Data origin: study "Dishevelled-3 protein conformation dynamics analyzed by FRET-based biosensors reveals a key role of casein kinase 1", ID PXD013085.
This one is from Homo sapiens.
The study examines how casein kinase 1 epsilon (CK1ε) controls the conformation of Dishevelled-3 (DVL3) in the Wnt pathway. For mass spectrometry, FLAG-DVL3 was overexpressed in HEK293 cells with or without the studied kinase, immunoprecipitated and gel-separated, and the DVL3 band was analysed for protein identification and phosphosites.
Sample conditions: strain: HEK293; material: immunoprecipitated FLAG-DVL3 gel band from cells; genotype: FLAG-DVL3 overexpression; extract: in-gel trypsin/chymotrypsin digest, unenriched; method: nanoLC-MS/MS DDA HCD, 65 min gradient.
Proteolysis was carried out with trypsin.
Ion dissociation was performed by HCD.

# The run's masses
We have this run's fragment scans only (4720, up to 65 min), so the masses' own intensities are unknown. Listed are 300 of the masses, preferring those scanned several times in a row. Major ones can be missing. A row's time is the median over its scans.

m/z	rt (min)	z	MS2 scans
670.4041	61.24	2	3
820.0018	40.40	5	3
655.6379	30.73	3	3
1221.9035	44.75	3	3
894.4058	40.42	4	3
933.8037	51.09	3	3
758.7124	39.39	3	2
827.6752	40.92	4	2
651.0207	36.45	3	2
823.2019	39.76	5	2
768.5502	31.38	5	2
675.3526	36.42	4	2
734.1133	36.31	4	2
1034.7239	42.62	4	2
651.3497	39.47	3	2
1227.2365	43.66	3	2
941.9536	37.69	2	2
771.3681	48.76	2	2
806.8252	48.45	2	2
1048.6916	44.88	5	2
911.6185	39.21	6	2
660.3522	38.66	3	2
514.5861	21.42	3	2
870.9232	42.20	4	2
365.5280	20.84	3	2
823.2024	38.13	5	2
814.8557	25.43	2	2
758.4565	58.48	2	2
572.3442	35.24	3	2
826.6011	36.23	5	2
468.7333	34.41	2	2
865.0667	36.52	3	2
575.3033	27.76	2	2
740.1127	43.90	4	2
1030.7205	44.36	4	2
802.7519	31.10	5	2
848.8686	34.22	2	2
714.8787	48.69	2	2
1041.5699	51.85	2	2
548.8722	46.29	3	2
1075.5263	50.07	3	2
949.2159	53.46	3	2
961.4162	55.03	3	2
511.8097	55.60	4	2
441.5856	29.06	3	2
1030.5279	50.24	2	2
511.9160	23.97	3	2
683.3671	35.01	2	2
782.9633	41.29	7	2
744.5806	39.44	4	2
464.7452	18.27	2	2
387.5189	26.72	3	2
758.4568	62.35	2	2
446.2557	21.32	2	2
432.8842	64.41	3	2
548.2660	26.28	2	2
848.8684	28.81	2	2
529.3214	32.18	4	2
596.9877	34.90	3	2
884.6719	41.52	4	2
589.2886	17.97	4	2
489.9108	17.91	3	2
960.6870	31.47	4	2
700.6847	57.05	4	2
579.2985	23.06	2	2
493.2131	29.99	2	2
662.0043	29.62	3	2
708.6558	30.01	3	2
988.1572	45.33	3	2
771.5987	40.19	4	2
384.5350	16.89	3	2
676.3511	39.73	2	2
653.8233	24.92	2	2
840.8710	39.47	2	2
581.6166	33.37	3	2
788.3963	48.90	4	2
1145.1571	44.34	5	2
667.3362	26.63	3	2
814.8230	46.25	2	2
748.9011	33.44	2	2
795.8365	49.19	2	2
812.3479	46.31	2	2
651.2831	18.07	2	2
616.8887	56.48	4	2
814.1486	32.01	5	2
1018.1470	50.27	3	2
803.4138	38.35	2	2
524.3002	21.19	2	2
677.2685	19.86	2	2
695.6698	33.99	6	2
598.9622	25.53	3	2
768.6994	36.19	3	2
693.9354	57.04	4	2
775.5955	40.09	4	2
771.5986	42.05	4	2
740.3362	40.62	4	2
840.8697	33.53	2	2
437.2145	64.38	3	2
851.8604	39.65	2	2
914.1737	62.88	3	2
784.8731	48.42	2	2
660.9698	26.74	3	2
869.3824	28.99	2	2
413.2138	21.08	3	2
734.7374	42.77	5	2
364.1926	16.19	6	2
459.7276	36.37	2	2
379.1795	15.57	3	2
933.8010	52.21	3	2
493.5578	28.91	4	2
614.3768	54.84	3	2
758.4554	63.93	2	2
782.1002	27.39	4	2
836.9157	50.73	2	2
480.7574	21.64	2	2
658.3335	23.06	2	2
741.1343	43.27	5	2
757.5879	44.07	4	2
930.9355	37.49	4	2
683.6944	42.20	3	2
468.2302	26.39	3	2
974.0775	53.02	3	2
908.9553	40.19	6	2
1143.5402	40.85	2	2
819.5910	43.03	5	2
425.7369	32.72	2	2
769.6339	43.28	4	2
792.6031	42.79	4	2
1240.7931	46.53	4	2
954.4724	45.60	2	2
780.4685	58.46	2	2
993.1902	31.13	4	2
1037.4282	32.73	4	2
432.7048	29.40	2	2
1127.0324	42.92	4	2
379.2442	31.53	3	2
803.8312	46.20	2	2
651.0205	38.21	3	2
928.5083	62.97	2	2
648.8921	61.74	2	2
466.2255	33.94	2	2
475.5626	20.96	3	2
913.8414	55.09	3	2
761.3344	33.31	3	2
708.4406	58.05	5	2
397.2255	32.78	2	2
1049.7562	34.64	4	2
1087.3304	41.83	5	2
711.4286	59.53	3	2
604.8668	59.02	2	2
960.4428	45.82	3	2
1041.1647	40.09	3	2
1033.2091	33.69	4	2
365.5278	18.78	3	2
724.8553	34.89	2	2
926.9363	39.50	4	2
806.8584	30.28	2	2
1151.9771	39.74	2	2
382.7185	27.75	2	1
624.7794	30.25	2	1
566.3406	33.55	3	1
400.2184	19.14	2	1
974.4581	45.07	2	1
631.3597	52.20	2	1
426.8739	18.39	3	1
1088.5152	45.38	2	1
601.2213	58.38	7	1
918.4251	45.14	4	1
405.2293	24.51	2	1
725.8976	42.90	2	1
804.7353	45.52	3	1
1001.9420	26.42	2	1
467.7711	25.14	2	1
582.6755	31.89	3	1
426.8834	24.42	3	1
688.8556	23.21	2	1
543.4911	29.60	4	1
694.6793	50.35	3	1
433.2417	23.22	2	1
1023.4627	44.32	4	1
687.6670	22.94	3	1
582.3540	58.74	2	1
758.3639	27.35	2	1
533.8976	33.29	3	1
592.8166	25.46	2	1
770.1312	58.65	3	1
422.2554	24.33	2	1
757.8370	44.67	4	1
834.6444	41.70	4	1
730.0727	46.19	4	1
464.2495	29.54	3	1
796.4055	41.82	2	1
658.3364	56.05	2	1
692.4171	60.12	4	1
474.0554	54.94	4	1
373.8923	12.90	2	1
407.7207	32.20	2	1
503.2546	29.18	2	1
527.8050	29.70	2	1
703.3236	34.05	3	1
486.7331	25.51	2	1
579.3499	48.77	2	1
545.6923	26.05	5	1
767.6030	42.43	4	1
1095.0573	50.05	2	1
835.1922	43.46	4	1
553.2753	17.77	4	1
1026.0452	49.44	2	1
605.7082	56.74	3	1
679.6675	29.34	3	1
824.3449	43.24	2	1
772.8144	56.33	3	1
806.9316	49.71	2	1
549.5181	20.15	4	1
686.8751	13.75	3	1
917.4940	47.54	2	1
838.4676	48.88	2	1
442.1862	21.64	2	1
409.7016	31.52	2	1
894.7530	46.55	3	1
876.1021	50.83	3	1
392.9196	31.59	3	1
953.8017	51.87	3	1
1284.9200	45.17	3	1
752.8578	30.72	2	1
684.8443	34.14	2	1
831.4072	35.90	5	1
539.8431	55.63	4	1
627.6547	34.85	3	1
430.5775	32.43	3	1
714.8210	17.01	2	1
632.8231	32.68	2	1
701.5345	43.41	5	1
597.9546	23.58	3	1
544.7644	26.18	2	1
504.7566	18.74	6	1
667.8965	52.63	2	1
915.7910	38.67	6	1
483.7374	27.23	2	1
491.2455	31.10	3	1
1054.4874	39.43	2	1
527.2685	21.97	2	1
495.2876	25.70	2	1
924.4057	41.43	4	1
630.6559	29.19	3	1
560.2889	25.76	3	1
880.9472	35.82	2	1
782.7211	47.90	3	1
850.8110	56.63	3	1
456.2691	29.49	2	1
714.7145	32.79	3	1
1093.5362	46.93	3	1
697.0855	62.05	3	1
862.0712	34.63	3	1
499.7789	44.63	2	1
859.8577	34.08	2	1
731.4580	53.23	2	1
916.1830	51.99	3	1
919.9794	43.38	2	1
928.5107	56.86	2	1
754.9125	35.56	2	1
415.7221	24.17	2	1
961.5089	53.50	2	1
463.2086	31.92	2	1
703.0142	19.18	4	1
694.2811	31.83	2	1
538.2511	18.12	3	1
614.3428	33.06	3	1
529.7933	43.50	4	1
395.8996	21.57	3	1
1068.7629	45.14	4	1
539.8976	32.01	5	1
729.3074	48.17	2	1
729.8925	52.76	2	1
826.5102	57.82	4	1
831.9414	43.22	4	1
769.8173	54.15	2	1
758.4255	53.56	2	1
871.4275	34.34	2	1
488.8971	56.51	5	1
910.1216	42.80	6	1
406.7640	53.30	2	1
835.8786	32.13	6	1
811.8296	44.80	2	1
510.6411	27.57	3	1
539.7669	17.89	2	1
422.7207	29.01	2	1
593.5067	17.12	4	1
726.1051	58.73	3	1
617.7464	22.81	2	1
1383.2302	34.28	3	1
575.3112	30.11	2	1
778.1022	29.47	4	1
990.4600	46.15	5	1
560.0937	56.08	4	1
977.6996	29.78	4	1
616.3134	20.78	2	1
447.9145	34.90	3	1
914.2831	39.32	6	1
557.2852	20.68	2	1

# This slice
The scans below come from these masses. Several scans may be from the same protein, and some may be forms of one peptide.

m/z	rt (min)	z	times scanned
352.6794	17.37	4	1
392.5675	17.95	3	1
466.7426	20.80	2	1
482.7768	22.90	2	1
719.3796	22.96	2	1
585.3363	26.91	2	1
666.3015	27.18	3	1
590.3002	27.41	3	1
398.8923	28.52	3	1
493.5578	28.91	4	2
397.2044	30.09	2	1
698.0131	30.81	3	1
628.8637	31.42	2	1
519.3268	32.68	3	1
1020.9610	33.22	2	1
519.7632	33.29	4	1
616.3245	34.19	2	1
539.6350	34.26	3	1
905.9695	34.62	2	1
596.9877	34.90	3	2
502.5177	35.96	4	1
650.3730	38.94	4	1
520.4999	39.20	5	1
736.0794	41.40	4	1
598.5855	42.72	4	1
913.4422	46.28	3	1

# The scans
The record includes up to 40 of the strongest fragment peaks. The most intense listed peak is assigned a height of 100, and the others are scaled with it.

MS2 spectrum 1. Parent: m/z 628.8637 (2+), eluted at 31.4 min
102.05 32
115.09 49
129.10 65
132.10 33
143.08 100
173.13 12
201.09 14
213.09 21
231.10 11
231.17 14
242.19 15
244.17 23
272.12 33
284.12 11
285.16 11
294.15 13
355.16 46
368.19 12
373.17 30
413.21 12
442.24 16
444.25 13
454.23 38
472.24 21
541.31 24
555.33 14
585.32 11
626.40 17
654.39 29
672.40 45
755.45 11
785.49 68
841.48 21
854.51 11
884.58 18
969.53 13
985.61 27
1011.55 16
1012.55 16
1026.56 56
Matched peaks:
132.10 → y1
231.17 → y2
672.40 → y6
785.49 → y7
985.61 → y9
143.08 → b2
272.12 → b3
373.17 → b4
472.24 → b5
585.32 → b6
841.48 → b8
969.53 → b9
1026.56 → b10
355.16 → b4-18
454.23 → b5-18
115.09 → a2
444.25 → a5
201.09 → AE internal
213.09 → ET-18 internal
231.10 → ET internal
242.19 → LK internal
285.16 → QGV internal
413.21 → QQGV internal
442.24 → KQQG internal
102.05 → imm(E)
ID: AAETVLKQQGVL
Assignment confidence: near certain
Protein: Methionine--tRNA ligase, cytoplasmic (MARS1, P56192)

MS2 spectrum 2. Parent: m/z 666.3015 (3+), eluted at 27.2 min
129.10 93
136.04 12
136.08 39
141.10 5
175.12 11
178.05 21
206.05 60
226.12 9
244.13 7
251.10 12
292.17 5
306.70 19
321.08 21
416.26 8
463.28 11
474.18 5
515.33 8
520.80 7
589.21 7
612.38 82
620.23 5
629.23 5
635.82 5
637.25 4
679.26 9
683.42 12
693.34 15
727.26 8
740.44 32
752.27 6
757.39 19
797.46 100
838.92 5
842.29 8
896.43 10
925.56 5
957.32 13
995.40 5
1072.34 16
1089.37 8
Matched peaks:
175.12 → y1
520.80 → y9(2+)
842.29 → b7
957.32 → b8
ID: [Gln->pyro-Glu]-QEEC[Carbamidomethyl]SPQDNALGLM[Oxidation]HLR
Assignment confidence: toss-up
Protein: WD repeat and FYVE domain-containing protein 3 (WDFY3, Q8IZQ1), if the peptide is right

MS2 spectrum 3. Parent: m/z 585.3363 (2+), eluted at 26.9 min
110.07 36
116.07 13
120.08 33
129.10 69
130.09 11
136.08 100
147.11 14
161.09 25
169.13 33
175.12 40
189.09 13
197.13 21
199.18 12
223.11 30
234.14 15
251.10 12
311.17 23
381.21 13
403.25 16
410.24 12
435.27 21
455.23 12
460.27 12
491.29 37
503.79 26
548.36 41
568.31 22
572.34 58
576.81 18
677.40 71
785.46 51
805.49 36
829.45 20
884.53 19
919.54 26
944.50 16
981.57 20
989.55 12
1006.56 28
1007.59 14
Matched peaks: no assignments
ID: none found

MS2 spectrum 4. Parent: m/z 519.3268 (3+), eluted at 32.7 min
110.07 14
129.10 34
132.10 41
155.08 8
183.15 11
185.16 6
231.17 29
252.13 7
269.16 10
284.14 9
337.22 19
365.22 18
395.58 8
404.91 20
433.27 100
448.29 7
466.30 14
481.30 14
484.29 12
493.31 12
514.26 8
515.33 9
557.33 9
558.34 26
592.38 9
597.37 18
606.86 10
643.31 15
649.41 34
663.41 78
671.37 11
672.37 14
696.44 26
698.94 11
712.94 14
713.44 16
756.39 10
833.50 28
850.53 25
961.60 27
Matched peaks:
132.10 → y1
231.17 → y2
484.29 → b4
597.37 → b5
696.44 → b6
833.50 → b7
961.60 → b8
481.30 → b8(2+)
558.34 → b10(2+)
606.86 → b11(2+)
663.41 → b12(2+)
712.94 → b13(2+)
185.16 → a2
155.08 → PG internal
252.13 → PGP internal
365.22 → PGPI internal
110.07 → imm(H)
713.44 → b13(2+) iso1
ID: VLRDIVHKPGPIVL
Assignment confidence: near certain
Protein: Segment polarity protein dishevelled homolog DVL-2 (DVL2, O14641)

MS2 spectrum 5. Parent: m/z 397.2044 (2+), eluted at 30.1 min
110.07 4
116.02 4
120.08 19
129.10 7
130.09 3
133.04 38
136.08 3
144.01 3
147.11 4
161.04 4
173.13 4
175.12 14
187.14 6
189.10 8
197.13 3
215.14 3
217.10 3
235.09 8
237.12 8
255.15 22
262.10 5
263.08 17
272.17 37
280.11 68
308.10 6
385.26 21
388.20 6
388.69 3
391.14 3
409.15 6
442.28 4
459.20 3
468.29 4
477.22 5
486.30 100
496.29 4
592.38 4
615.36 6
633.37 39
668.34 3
Matched peaks:
175.12 → y1
272.17 → y2
385.26 → y3
486.30 → y4
633.37 → y5
161.04 → b2
308.10 → b3
409.15 → b4
255.15 → y2-17
468.29 → y4-18
615.36 → y5-18
391.14 → b4-18
133.04 → a2
280.11 → a3
388.20 → prec-18(2+)
388.69 → prec-17(2+)
187.14 → TL-28 internal
197.13 → TL-18 internal
215.14 → TL internal
120.08 → imm(F)
ID: GCFTLPR
Assignment confidence: near certain
Protein: Segment polarity protein dishevelled homolog DVL-3 (DVL3, Q92997)

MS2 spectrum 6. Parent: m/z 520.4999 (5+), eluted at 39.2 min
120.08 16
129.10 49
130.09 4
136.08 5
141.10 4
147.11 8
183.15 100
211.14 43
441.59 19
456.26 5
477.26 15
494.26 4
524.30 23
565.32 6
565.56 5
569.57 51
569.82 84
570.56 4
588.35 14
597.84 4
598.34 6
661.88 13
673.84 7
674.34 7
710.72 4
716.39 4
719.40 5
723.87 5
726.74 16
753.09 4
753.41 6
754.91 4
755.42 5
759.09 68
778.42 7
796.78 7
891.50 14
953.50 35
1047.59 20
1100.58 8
Matched peaks:
147.11 → y1
494.26 → y4
778.42 → y6
891.50 → y7
1047.59 → y9
524.30 → y9(2+)
588.35 → y10(2+)
661.88 → y11(2+)
441.59 → y11(3+)
719.40 → y12(2+)
754.91 → y13(2+)
726.74 → y19(3+)
759.09 → y20(3+)
796.78 → y21(3+)
211.14 → b2
129.10 → y1-18
130.09 → y1-17
183.15 → a2
456.26 → AERV internal
120.08 → imm(F)
136.08 → imm(Y)
755.42 → y13(2+) iso1
ID: LPLPAERVTLADFKGVLQRPSYK
Assignment confidence: near certain
Protein: Segment polarity protein dishevelled homolog DVL-3 (DVL3, Q92997)

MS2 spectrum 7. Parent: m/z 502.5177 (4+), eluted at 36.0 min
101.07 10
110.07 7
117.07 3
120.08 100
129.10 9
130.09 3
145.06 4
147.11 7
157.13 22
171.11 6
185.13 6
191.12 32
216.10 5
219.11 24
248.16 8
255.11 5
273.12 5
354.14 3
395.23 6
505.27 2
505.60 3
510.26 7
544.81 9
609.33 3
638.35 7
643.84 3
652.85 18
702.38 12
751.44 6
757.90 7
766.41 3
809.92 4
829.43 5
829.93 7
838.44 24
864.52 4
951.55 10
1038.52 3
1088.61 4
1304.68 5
Matched peaks:
147.11 → y1
248.16 → y2
395.23 → y3
510.26 → y4
638.35 → y5
751.44 → y6
864.52 → y7
951.55 → y8
1088.61 → y9
544.81 → y9(2+)
609.33 → y10(2+)
1304.68 → y11
652.85 → y11(2+)
702.38 → y12(2+)
766.41 → y13(2+)
809.92 → y14(2+)
838.44 → y15(2+)
219.11 → b2
129.10 → y1-18
130.09 → y1-17
643.84 → y11-18(2+)
757.90 → y13-17(2+)
829.43 → y15-18(2+)
829.93 → y15-17(2+)
191.12 → a2
117.07 → GS-28 internal
145.06 → GS internal
157.13 → AI-28 internal
171.11 → IG internal
185.13 → AI internal
216.10 → SQ internal
255.11 → GSQ-18 internal
273.12 → GSQ internal
354.14 → SEH internal
101.07 → imm(Q)
110.07 → imm(H)
120.08 → imm(F)
ID: FAIGSQVSEHSIIKDFTK
Assignment confidence: near certain
Protein: DNA replication licensing factor MCM5 (MCM5, P33992)

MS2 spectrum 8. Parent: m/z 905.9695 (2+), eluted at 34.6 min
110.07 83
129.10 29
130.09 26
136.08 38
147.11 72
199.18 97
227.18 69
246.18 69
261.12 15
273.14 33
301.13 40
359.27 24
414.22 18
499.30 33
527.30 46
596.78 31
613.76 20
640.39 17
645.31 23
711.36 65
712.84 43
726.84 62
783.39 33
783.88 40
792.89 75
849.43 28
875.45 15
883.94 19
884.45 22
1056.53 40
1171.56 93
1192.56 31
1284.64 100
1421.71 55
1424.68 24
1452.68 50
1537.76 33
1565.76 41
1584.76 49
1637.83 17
Matched peaks:
147.11 → y1
246.18 → y2
359.27 → y3
1056.53 → y9
1171.56 → y10
1284.64 → y11
1421.71 → y12
711.36 → y12(2+)
1584.76 → y13
792.89 → y13(2+)
849.43 → y14(2+)
227.18 → b2
527.30 → b4
640.39 → b5
1192.56 → b10
596.78 → b10(2+)
645.31 → b11(2+)
1452.68 → b12
726.84 → b12(2+)
1565.76 → b13
783.39 → b13(2+)
129.10 → y1-18
130.09 → y1-17
783.88 → y13-18(2+)
199.18 → a2
499.30 → a4
1424.68 → a12
1537.76 → a13
261.12 → PY internal
273.14 → YH-28 internal
301.13 → YH internal
414.22 → IYH internal
110.07 → imm(H)
136.08 → imm(Y)
ID: IIYHLDGQETPYLVK + a sodium ion in place of a proton (+21.982 Da) (site open)
Assignment confidence: very likely
Protein: Segment polarity protein dishevelled homolog DVL-3 (DVL3, Q92997)

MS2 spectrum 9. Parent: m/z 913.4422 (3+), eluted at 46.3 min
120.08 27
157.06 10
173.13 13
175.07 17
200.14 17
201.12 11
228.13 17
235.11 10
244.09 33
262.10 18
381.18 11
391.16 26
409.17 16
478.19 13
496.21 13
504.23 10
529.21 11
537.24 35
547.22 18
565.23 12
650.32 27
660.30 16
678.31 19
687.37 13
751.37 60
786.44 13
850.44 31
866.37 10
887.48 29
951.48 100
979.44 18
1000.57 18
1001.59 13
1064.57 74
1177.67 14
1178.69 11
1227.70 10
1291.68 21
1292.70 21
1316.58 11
Matched peaks:
537.24 → y4
650.32 → y5
751.37 → y6
850.44 → y7
951.48 → y8
1064.57 → y9
1177.67 → y10
175.07 → b2
262.10 → b3
409.17 → b4
496.21 → b5
687.37 → y6-64
887.48 → y8-64
1000.57 → y9-64
1227.70 → y11-64
157.06 → b2-18
244.09 → b3-18
391.16 → b4-18
478.19 → b5-18
565.23 → b6-18
678.31 → b7-18
381.18 → a4
173.13 → SI-28 internal
200.14 → LN-28 internal
201.12 → SI internal
228.13 → LN internal
235.11 → SF internal
120.08 → imm(F)
ID: SSSFSSITDSTM[Oxidation]SLNIITVTLNM[Oxidation]EK
Assignment confidence: near certain
Protein: Segment polarity protein dishevelled homolog DVL-3 (DVL3, Q92997)

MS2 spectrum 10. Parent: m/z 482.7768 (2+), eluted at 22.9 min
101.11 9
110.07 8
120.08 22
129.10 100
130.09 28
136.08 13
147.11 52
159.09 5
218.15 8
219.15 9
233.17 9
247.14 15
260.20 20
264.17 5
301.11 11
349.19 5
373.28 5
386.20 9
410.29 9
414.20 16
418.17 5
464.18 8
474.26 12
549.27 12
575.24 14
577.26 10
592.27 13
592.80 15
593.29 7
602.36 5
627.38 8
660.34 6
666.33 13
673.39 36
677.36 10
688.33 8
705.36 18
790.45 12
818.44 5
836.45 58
Matched peaks:
147.11 → y1
260.20 → y2
373.28 → y3
602.36 → y5
673.39 → y6
836.45 → y7
592.27 → b5
705.36 → b6
818.44 → b7
129.10 → y1-18
130.09 → y1-17
575.24 → b5-17
688.33 → b6-17
101.11 → a1
264.17 → a2
677.36 → a6
790.45 → a7
474.26 → prec-17(2+)
301.11 → ADN internal
414.20 → ADNI internal
464.18 → YADN internal
136.08 → imm(Y)
ID: KYADNILK
Assignment confidence: near certain
Protein: UDP-N-acetylglucosamine transporter (SLC35A3, Q9Y2D2) (or a close relative)

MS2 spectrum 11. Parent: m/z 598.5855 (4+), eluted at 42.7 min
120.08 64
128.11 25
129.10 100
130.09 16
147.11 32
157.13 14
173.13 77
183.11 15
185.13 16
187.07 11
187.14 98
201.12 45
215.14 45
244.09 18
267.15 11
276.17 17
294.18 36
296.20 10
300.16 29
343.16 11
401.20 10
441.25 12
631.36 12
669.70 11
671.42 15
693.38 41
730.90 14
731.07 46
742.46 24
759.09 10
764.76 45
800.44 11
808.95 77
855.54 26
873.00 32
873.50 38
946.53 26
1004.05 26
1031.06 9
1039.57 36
Matched peaks:
147.11 → y1
294.18 → y2
441.25 → y3
730.90 → y11(2+)
808.95 → y13(2+)
873.00 → y14(2+)
946.53 → y15(2+)
631.36 → y15(3+)
1004.05 → y16(2+)
669.70 → y16(3+)
1039.57 → y17(2+)
693.38 → y17(3+)
731.07 → y18(3+)
764.76 → y19(3+)
201.12 → b2
129.10 → y1-18
130.09 → y1-17
276.17 → y2-18
800.44 → y13-17(2+)
1031.06 → y17-17(2+)
183.11 → b2-18
296.20 → b3-18
173.13 → a2
157.13 → LA-28 internal
185.13 → LA internal
187.07 → AD internal
187.14 → TL-28 internal
215.14 → TL internal
300.16 → LAD internal
401.20 → TLAD internal
120.08 → imm(F)
873.50 → y14(2+) iso1
ID: VTLADFKGVLQRPSYKFFFK
Assignment confidence: near certain
Protein: Segment polarity protein dishevelled homolog DVL-3 (DVL3, Q92997)

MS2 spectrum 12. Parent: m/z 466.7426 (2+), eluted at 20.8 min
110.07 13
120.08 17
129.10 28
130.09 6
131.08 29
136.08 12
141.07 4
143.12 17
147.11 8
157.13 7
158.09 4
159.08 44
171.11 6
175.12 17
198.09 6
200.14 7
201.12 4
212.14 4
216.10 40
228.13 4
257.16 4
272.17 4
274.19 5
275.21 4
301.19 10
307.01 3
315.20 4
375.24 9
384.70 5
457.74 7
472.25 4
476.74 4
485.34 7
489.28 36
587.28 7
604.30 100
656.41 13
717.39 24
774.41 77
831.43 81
Matched peaks:
175.12 → y1
274.19 → y2
375.24 → y3
489.28 → y4
604.30 → y5
717.39 → y6
774.41 → y7
831.43 → y8
159.08 → b2
216.10 → b3
158.09 → y1-17
257.16 → y2-17
472.25 → y4-17
587.28 → y5-17
141.07 → b2-18
198.09 → b3-18
131.08 → a2
457.74 → prec-18(2+)
143.12 → GL-28 internal
171.11 → GL internal
201.12 → TV internal
228.13 → GGL internal
ID: TGGLDNTVR
Assignment confidence: near certain
Protein: Transducin-like enhancer protein 3 (TLE3, Q04726) (or a close relative)

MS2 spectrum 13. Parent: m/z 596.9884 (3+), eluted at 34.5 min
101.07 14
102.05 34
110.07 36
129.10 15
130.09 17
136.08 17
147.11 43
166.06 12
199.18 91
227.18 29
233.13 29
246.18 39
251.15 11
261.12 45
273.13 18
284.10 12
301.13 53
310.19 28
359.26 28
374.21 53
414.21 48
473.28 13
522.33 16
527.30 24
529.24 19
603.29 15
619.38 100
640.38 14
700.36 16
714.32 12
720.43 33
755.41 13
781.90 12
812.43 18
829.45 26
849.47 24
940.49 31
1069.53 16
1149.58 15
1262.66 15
Relative to scan 8, the neutral mass is about 21.98 Da lighter. Recurring here: scan 8's b2, b4, b5, y1, y2 and y3. Shifted by that mass, divided by the ion's charge: that scan's y10 to 1149.58, y11 to 1262.66, y12(2+) to 700.36, y13(2+) to 781.90.
Matched peaks:
147.11 → y1
246.18 → y2
359.26 → y3
522.33 → y4
619.38 → y5
310.19 → y5(2+)
720.43 → y6
849.47 → y7
1149.58 → y10
1262.66 → y11
700.36 → y12(2+)
781.90 → y13(2+)
227.18 → b2
527.30 → b4
640.38 → b5
755.41 → b6
812.43 → b7
940.49 → b8
1069.53 → b9
129.10 → y1-18
130.09 → y1-17
199.18 → a2
233.13 → PY-28 internal
251.15 → HL internal
261.12 → PY internal
273.13 → YH-28 internal
301.13 → YH internal
374.21 → PYL internal
414.21 → IYH internal
473.28 → PYLV internal
529.24 → YHLD internal
101.07 → imm(Q)
102.05 → imm(E)
110.07 → imm(H)
136.08 → imm(Y)
ID: IIYHLDGQETPYLVK
Assignment confidence: near certain
Protein: Segment polarity protein dishevelled homolog DVL-3 (DVL3, Q92997)

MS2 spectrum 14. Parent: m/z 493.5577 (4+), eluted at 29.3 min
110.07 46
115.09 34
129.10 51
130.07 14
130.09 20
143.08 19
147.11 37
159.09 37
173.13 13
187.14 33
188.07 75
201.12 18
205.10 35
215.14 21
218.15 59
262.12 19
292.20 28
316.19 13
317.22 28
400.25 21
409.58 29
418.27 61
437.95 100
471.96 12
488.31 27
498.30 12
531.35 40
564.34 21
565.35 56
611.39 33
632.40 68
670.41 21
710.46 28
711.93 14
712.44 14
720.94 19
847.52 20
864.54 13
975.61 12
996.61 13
Matched peaks:
147.11 → y1
218.15 → y2
317.22 → y3
418.27 → y4
531.35 → y5
632.40 → y6
996.61 → y10
498.30 → b4
611.39 → b5
710.46 → b6
847.52 → b7
975.61 → b8
488.31 → b8(2+)
565.35 → b10(2+)
409.58 → b11(3+)
670.41 → b12(2+)
720.94 → b13(2+)
129.10 → y1-18
130.09 → y1-17
201.12 → y2-17
400.25 → y4-18
711.93 → b13-18(2+)
187.14 → IT-28 internal
215.14 → IT internal
316.19 → TLT internal
110.07 → imm(H)
712.44 → b13-18(2+) iso1
ID: VLREIVHKPGPITLTVAK
Assignment confidence: near certain
Protein: Segment polarity protein dishevelled homolog DVL-3 (DVL3, Q92997)

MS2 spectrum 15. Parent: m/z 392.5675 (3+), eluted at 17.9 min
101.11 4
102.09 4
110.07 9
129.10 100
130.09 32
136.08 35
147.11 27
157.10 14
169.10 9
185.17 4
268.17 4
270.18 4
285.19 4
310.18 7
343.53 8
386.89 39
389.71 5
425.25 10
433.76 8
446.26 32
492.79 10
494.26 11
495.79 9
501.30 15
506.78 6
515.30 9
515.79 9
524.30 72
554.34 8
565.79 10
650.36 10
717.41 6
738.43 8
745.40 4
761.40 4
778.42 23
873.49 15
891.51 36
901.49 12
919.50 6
Relative to scan 6, this peptide measures about 1422.78 Da lighter. Shared peaks include that scan's y1, y4, y6, y7 and y9(2+).
Matched peaks:
147.11 → y1
310.18 → y2
494.26 → y4
650.36 → y5
778.42 → y6
389.71 → y6(2+)
891.51 → y7
446.26 → y7(2+)
495.79 → y8(2+)
524.30 → y9(2+)
285.19 → b3
433.76 → b8(2+)
515.30 → b9(2+)
129.10 → y1-18
130.09 → y1-17
873.49 → y7-18
515.79 → y9-17(2+)
169.10 → b2-17
268.17 → b3-17
425.25 → b8-17(2+)
506.78 → b9-17(2+)
101.11 → a1
386.89 → prec-17(3+)
157.10 → GV internal
270.18 → GVL internal
136.08 → imm(Y)
ID: KGVLQRPSYK
Assignment confidence: near certain
Protein: Segment polarity protein dishevelled homolog DVL-3 (DVL3, Q92997)

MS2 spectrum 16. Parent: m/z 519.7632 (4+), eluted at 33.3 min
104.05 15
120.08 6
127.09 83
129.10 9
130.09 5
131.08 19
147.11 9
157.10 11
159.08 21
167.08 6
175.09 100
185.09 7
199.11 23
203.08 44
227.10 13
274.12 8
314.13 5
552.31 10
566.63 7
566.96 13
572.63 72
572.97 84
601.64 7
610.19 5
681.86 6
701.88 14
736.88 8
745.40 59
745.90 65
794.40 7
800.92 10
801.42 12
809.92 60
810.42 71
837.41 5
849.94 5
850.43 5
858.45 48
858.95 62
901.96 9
Matched peaks:
147.11 → y1
552.31 → y8(2+)
701.88 → y11(2+)
745.40 → y12(2+)
809.92 → y13(2+)
858.45 → y14(2+)
572.63 → y14(3+)
901.96 → y15(2+)
601.64 → y15(3+)
203.08 → b2
274.12 → b3
129.10 → y1-18
130.09 → y1-17
736.88 → y12-17(2+)
800.92 → y13-18(2+)
849.94 → y14-17(2+)
175.09 → a2
131.08 → AS-28 internal
157.10 → SP-28 internal
159.08 → AS internal
167.08 → SP-18 internal
185.09 → SP internal
199.11 → PE-28 internal
227.10 → PE internal
314.13 → SPE internal
104.05 → imm(M)
572.97 → y14(3+) iso1
745.90 → y12(2+) iso1
801.42 → y13-18(2+) iso1
810.42 → y13(2+) iso1
858.95 → y14(2+) iso1
ID: AMASPESGLEVRDRMWLK
Assignment confidence: very likely
Protein: Segment polarity protein dishevelled homolog DVL-3 (DVL3, Q92997)

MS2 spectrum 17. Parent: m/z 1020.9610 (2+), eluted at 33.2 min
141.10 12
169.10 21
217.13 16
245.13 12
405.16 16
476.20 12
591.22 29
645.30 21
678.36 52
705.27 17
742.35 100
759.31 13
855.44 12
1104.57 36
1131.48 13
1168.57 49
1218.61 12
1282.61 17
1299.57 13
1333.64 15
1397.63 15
Matched peaks:
645.30 → y5
742.35 → y6
855.44 → y7
1168.57 → y10
1282.61 → y11
1397.63 → y12
169.10 → b2
759.31 → b7
1299.57 → b12
678.36 → y6-64
1104.57 → y10-64
1218.61 → y11-64
1333.64 → y12-64
141.10 → a2
217.13 → PF-28 internal
245.13 → PF internal
405.16 → PFC[Carbamidomethyl] internal
476.20 → APFC[Carbamidomethyl] internal
591.22 → PFC[Carbamidomethyl]AD internal
705.27 → PFC[Carbamidomethyl]ADN internal
ID: PAPFC[Carbamidomethyl]ADNPSELPPPM[Oxidation]ER
Assignment confidence: very likely
Protein: Segment polarity protein dishevelled homolog DVL-3 (DVL3, Q92997)

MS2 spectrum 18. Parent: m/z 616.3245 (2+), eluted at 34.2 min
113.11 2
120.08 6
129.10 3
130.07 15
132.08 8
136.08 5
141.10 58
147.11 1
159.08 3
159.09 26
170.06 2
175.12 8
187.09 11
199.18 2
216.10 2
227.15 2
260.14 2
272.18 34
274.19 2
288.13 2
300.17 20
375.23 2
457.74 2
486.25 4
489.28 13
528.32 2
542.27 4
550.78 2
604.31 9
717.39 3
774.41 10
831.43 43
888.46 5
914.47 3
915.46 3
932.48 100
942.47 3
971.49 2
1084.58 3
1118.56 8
Relative to scan 12, this peptide measures about 299.16 Da heavier. The peaks in common include that scan's y1, y2, y3, y4, y5, y6, y7 and y8.
Matched peaks:
175.12 → y1
274.19 → y2
375.23 → y3
489.28 → y4
604.31 → y5
717.39 → y6
774.41 → y7
831.43 → y8
932.48 → y9
1118.56 → y10
300.17 → b2
914.47 → y9-18
915.46 → y9-17
457.74 → y9-18(2+)
550.78 → y10-18(2+)
272.18 → a2
159.08 → TG internal
216.10 → NT internal
260.14 → WT-28 internal
288.13 → WT internal
159.09 → imm(W)
ID: LWTGGLDNTVR
Assignment confidence: near certain
Protein: Transducin-like enhancer protein 3 (TLE3, Q04726) (or a close relative)

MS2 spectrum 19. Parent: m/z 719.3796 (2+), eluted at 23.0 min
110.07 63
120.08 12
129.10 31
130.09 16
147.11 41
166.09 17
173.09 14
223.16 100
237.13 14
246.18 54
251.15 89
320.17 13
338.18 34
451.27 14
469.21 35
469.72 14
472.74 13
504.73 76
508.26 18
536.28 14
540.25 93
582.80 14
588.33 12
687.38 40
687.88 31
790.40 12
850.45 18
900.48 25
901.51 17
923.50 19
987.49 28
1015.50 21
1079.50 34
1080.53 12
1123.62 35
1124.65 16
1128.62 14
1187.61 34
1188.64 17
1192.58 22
Matched peaks:
147.11 → y1
246.18 → y2
850.45 → y8
987.49 → y9
1187.61 → y11
251.15 → b2
338.18 → b3
451.27 → b4
588.33 → b5
469.21 → b8(2+)
504.73 → b9(2+)
1079.50 → b10
540.25 → b10(2+)
1192.58 → b11
129.10 → y1-18
130.09 → y1-17
923.50 → y9-64
1123.62 → y11-64
320.17 → b3-18
1015.50 → b10-64
223.16 → a2
687.38 → prec-64(2+)
110.07 → imm(H)
ID: HLSIHSDM[Oxidation]AAIVK
Assignment confidence: near certain
Protein: Segment polarity protein dishevelled homolog DVL-3 (DVL3, Q92997)

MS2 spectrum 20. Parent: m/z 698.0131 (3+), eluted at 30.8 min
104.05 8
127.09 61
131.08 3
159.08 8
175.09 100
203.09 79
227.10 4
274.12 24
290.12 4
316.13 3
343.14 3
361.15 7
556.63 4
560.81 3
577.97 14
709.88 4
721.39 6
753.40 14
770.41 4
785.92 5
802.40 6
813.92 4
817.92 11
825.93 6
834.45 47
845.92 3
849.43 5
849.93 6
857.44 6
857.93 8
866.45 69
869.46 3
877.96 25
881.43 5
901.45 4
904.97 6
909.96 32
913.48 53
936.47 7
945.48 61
Against scan 16, this peptide measures about 15.99 Da heavier. The peaks in common include that scan's b2 and b3. Moved by the same mass, divided by the ion's charge: that scan's y11(2+) to 709.88, y12(2+) to 753.40, y13(2+) to 817.92, y14(2+) to 866.45, y15(2+) to 909.96.
Matched peaks:
709.88 → y11(2+)
753.40 → y12(2+)
817.92 → y13(2+)
866.45 → y14(2+)
909.96 → y15(2+)
945.48 → y16(2+)
203.09 → b2
274.12 → b3
361.15 → b4
721.39 → y12-64(2+)
785.92 → y13-64(2+)
834.45 → y14-64(2+)
857.44 → y14-18(2+)
857.93 → y14-17(2+)
877.96 → y15-64(2+)
901.45 → y15-17(2+)
913.48 → y16-64(2+)
936.47 → y16-18(2+)
343.14 → b4-18
175.09 → a2
131.08 → AS-28 internal
159.08 → AS internal
227.10 → PE internal
290.12 → MAS internal
104.05 → imm(M)
ID: AMASPESGLEVRDRM[Oxidation]WLK
Assignment confidence: very likely
Protein: Segment polarity protein dishevelled homolog DVL-3 (DVL3, Q92997)

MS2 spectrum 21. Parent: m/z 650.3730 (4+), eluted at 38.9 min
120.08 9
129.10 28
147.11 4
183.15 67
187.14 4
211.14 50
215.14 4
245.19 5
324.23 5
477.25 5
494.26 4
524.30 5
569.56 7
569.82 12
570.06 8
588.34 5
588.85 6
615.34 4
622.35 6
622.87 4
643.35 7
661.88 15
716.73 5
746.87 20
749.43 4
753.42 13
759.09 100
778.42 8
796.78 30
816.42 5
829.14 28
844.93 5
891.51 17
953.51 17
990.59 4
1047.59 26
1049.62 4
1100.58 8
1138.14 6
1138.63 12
Same neutral mass as scan 6, in a different charge state and at about the same time. The peaks in common include scan 6's y6, y7, y9, y9(2+), y10(2+), y11(2+), y20(3+) and y21(3+).
Matched peaks:
147.11 → y1
494.26 → y4
778.42 → y6
891.51 → y7
1047.59 → y9
524.30 → y9(2+)
588.34 → y10(2+)
661.88 → y11(2+)
1138.14 → y20(2+)
759.09 → y20(3+)
796.78 → y21(3+)
829.14 → y22(3+)
211.14 → b2
324.23 → b3
129.10 → y1-18
183.15 → a2
187.14 → TL-28 internal
215.14 → TL internal
120.08 → imm(F)
1138.63 → y20(2+) iso1
ID: LPLPAERVTLADFKGVLQRPSYK
Assignment confidence: near certain
Protein: Segment polarity protein dishevelled homolog DVL-3 (DVL3, Q92997)

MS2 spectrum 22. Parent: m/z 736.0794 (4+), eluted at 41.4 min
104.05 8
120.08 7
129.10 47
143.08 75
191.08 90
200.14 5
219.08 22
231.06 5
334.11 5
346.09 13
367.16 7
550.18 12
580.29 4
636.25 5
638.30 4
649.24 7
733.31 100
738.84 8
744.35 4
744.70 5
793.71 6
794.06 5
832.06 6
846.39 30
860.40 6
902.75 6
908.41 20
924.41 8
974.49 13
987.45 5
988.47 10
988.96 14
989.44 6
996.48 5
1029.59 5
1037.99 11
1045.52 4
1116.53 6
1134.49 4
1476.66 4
Matched peaks:
636.25 → y5
733.31 → y6
367.16 → y6(2+)
846.39 → y7
974.49 → y8
1045.52 → y9
580.29 → y10(2+)
1476.66 → y13
738.84 → y13(2+)
924.41 → y16(2+)
988.47 → y17(2+)
1037.99 → y18(2+)
744.35 → y20(3+)
908.41 → y24(3+)
219.08 → b2
334.11 → b3
191.08 → a2
200.14 → AK internal
231.06 → DD internal
346.09 → DDD internal
104.05 → imm(M)
120.08 → imm(F)
988.96 → y17(2+) iso1
ID: SMDDDFGVVKEEISDDNAKLPC[Carbamidomethyl]FN[Ammonia-loss]GR
Assignment confidence: likely
Protein: Segment polarity protein dishevelled homolog DVL-3 (DVL3, Q92997), if the peptide is right

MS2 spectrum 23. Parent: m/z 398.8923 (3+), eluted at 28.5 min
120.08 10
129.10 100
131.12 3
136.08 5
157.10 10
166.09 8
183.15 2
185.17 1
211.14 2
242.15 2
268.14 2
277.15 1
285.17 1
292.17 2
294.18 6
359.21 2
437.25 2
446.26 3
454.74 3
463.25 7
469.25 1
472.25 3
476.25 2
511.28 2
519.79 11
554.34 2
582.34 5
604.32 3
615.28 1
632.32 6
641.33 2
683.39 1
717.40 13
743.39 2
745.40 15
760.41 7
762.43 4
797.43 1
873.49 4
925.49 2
Matched peaks:
166.09 → y1
294.18 → y2
641.33 → y5
797.43 → y6
925.49 → y7
463.25 → y7(2+)
519.79 → y8(2+)
157.10 → b2
554.34 → b5
277.15 → y2-17
454.74 → y7-17(2+)
511.28 → y8-17(2+)
129.10 → a2
242.15 → LQ internal
285.17 → QR internal
292.17 → YK internal
469.25 → QRPS internal
476.25 → PSYK internal
120.08 → imm(F)
136.08 → imm(Y)
ID: GVLQRPSYKF
Assignment confidence: near certain
Protein: Segment polarity protein dishevelled homolog DVL-3 (DVL3, Q92997)

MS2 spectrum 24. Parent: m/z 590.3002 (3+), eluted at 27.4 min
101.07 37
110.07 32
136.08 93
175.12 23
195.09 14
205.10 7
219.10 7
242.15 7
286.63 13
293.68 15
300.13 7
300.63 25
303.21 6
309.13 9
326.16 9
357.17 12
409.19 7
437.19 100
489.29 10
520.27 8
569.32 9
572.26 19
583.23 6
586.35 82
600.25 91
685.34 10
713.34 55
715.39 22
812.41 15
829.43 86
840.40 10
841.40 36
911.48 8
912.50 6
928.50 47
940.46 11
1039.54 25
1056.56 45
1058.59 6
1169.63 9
Matched peaks:
175.12 → y1
303.21 → y2
489.29 → y3
586.35 → y4
293.68 → y4(2+)
715.39 → y5
829.43 → y6
928.50 → y7
1056.56 → y8
1169.63 → y9
195.09 → b2
309.13 → b3
437.19 → b4
219.10 → b4(2+)
600.25 → b5
300.63 → b5(2+)
713.34 → b6
357.17 → b6(2+)
841.40 → b7
940.46 → b8
569.32 → y4-17
812.41 → y6-17
911.48 → y7-17
1039.54 → y8-17
520.27 → y8-17(2+)
583.23 → b5-17
409.19 → a4
572.26 → a5
685.34 → a6
242.15 → IQ internal
300.13 → GNQ internal
101.07 → imm(Q)
110.07 → imm(H)
136.08 → imm(Y)
ID: HGNQYIQVNEPWKR
Assignment confidence: near certain
Protein: Methionine--tRNA ligase, cytoplasmic (MARS1, P56192)

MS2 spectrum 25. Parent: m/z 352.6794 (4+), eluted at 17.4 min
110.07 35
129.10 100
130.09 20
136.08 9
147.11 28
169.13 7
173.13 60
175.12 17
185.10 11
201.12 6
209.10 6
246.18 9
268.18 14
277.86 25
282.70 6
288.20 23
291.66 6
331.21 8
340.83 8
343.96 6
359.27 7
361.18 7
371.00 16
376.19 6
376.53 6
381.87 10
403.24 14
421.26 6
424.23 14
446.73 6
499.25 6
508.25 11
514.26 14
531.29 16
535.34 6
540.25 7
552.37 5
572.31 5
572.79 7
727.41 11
Matched peaks:
147.11 → y1
246.18 → y2
359.27 → y3
540.25 → y9(2+)
201.12 → b2
129.10 → y1-18
130.09 → y1-17
514.26 → b5-17
173.13 → a2
110.07 → imm(H)
ID: SLKSDM[Oxidation]M[Oxidation]SHLVK
Assignment confidence: very likely
Protein: DNA replication licensing factor MCM5 (MCM5, P33992)

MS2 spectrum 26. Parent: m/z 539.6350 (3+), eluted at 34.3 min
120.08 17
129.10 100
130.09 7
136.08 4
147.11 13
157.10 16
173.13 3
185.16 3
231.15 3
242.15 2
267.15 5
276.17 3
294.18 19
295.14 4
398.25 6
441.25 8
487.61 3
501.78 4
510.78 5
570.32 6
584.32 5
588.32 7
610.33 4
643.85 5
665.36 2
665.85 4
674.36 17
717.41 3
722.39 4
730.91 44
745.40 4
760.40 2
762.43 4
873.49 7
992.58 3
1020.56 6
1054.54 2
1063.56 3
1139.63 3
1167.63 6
Relative to scan 23, this peptide measures about 422.23 Da heavier. Shared peaks include scan 23's b2. Moved by the same mass, divided by the ion's charge: that scan's y1 to 588.32 (y4 here), y5 to 1063.56 (y8 here), y7(2+) to 674.36 (y10(2+) here), y8(2+) to 730.91 (y11(2+) here).
Matched peaks:
147.11 → y1
294.18 → y2
441.25 → y3
588.32 → y4
1063.56 → y8
610.33 → y9(2+)
674.36 → y10(2+)
730.91 → y11(2+)
487.61 → y11(3+)
157.10 → b2
130.09 → y1-17
276.17 → y2-18
665.36 → y10-18(2+)
665.85 → y10-17(2+)
722.39 → y11-17(2+)
129.10 → a2
242.15 → LQ internal
267.15 → FF-28 internal
295.14 → FF internal
398.25 → LQR internal
120.08 → imm(F)
136.08 → imm(Y)
ID: GVLQRPSYKFFFK
Assignment confidence: near certain
Protein: Segment polarity protein dishevelled homolog DVL-3 (DVL3, Q92997)

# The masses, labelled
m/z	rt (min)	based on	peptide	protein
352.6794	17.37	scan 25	SLKSDM[Oxidation]M[Oxidation]SHLVK	MCM5
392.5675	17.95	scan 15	KGVLQRPSYK	DVL3
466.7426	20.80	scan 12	TGGLDNTVR	TLE3 (or a close relative)
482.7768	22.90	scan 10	KYADNILK	SLC35A3 (or a close relative)
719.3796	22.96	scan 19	HLSIHSDM[Oxidation]AAIVK	DVL3
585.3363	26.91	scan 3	no label	-
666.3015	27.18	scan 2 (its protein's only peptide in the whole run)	[Gln->pyro-Glu]-QEEC[Carbamidomethyl]SPQDNALGLM[Oxidation]HLR (only a guess)	WDFY3, if the peptide is right (rests on one peptide)
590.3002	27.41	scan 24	HGNQYIQVNEPWKR	MARS1
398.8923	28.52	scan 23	GVLQRPSYKF	DVL3
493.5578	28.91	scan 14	VLREIVHKPGPITLTVAK	DVL3
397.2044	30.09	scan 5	GCFTLPR	DVL3
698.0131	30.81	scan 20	AMASPESGLEVRDRM[Oxidation]WLK	DVL3
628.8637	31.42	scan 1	AAETVLKQQGVL	MARS1
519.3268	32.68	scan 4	VLRDIVHKPGPIVL	DVL2
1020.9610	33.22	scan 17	PAPFC[Carbamidomethyl]ADNPSELPPPM[Oxidation]ER	DVL3
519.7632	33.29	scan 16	AMASPESGLEVRDRMWLK	DVL3
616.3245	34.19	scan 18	LWTGGLDNTVR	TLE3 (or a close relative)
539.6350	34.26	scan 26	GVLQRPSYKFFFK	DVL3
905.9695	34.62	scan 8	IIYHLDGQETPYLVK with a sodium ion in place of a proton (+21.982 Da); the site is not settled	DVL3
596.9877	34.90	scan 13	IIYHLDGQETPYLVK	DVL3
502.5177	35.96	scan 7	FAIGSQVSEHSIIKDFTK	MCM5
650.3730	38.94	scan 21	LPLPAERVTLADFKGVLQRPSYK	DVL3
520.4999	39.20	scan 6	LPLPAERVTLADFKGVLQRPSYK	DVL3
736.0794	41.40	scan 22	SMDDDFGVVKEEISDDNAKLPC[Carbamidomethyl]FN[Ammonia-loss]GR (uncertain)	DVL3, if the peptide is right
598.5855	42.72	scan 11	VTLADFKGVLQRPSYKFFFK	DVL3
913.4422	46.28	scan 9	SSSFSSITDSTM[Oxidation]SLNIITVTLNM[Oxidation]EK	DVL3

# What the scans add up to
- Scans 1 and 24: 2 peptides of Methionine--tRNA ligase, cytoplasmic (MARS1, P56192). These scans cover residues 185-196 and 714-727 of its 900 residues.
- Scans 5, 6, 8, 9, 11, 13, 14, 15, 16, 17, 19, 20, 21, 23 and 26: 12 peptides of Segment polarity protein dishevelled homolog DVL-3 (DVL3, Q92997). These scans cover residues 6-47, 88-105, 232-256, 318-335, 343-349 and 405-435 of its 716 residues. Scan 22 may belong here too.
- Scans 7 and 25: 2 peptides of DNA replication licensing factor MCM5 (MCM5, P33992). These scans cover residues 139-150 and 683-700 of its 734 residues.
- Scans 12 and 18: 2 peptides of Transducin-like enhancer protein 3 (TLE3, Q04726). These scans cover residues 633-643 of its 772 residues. Each could also come from a close relative.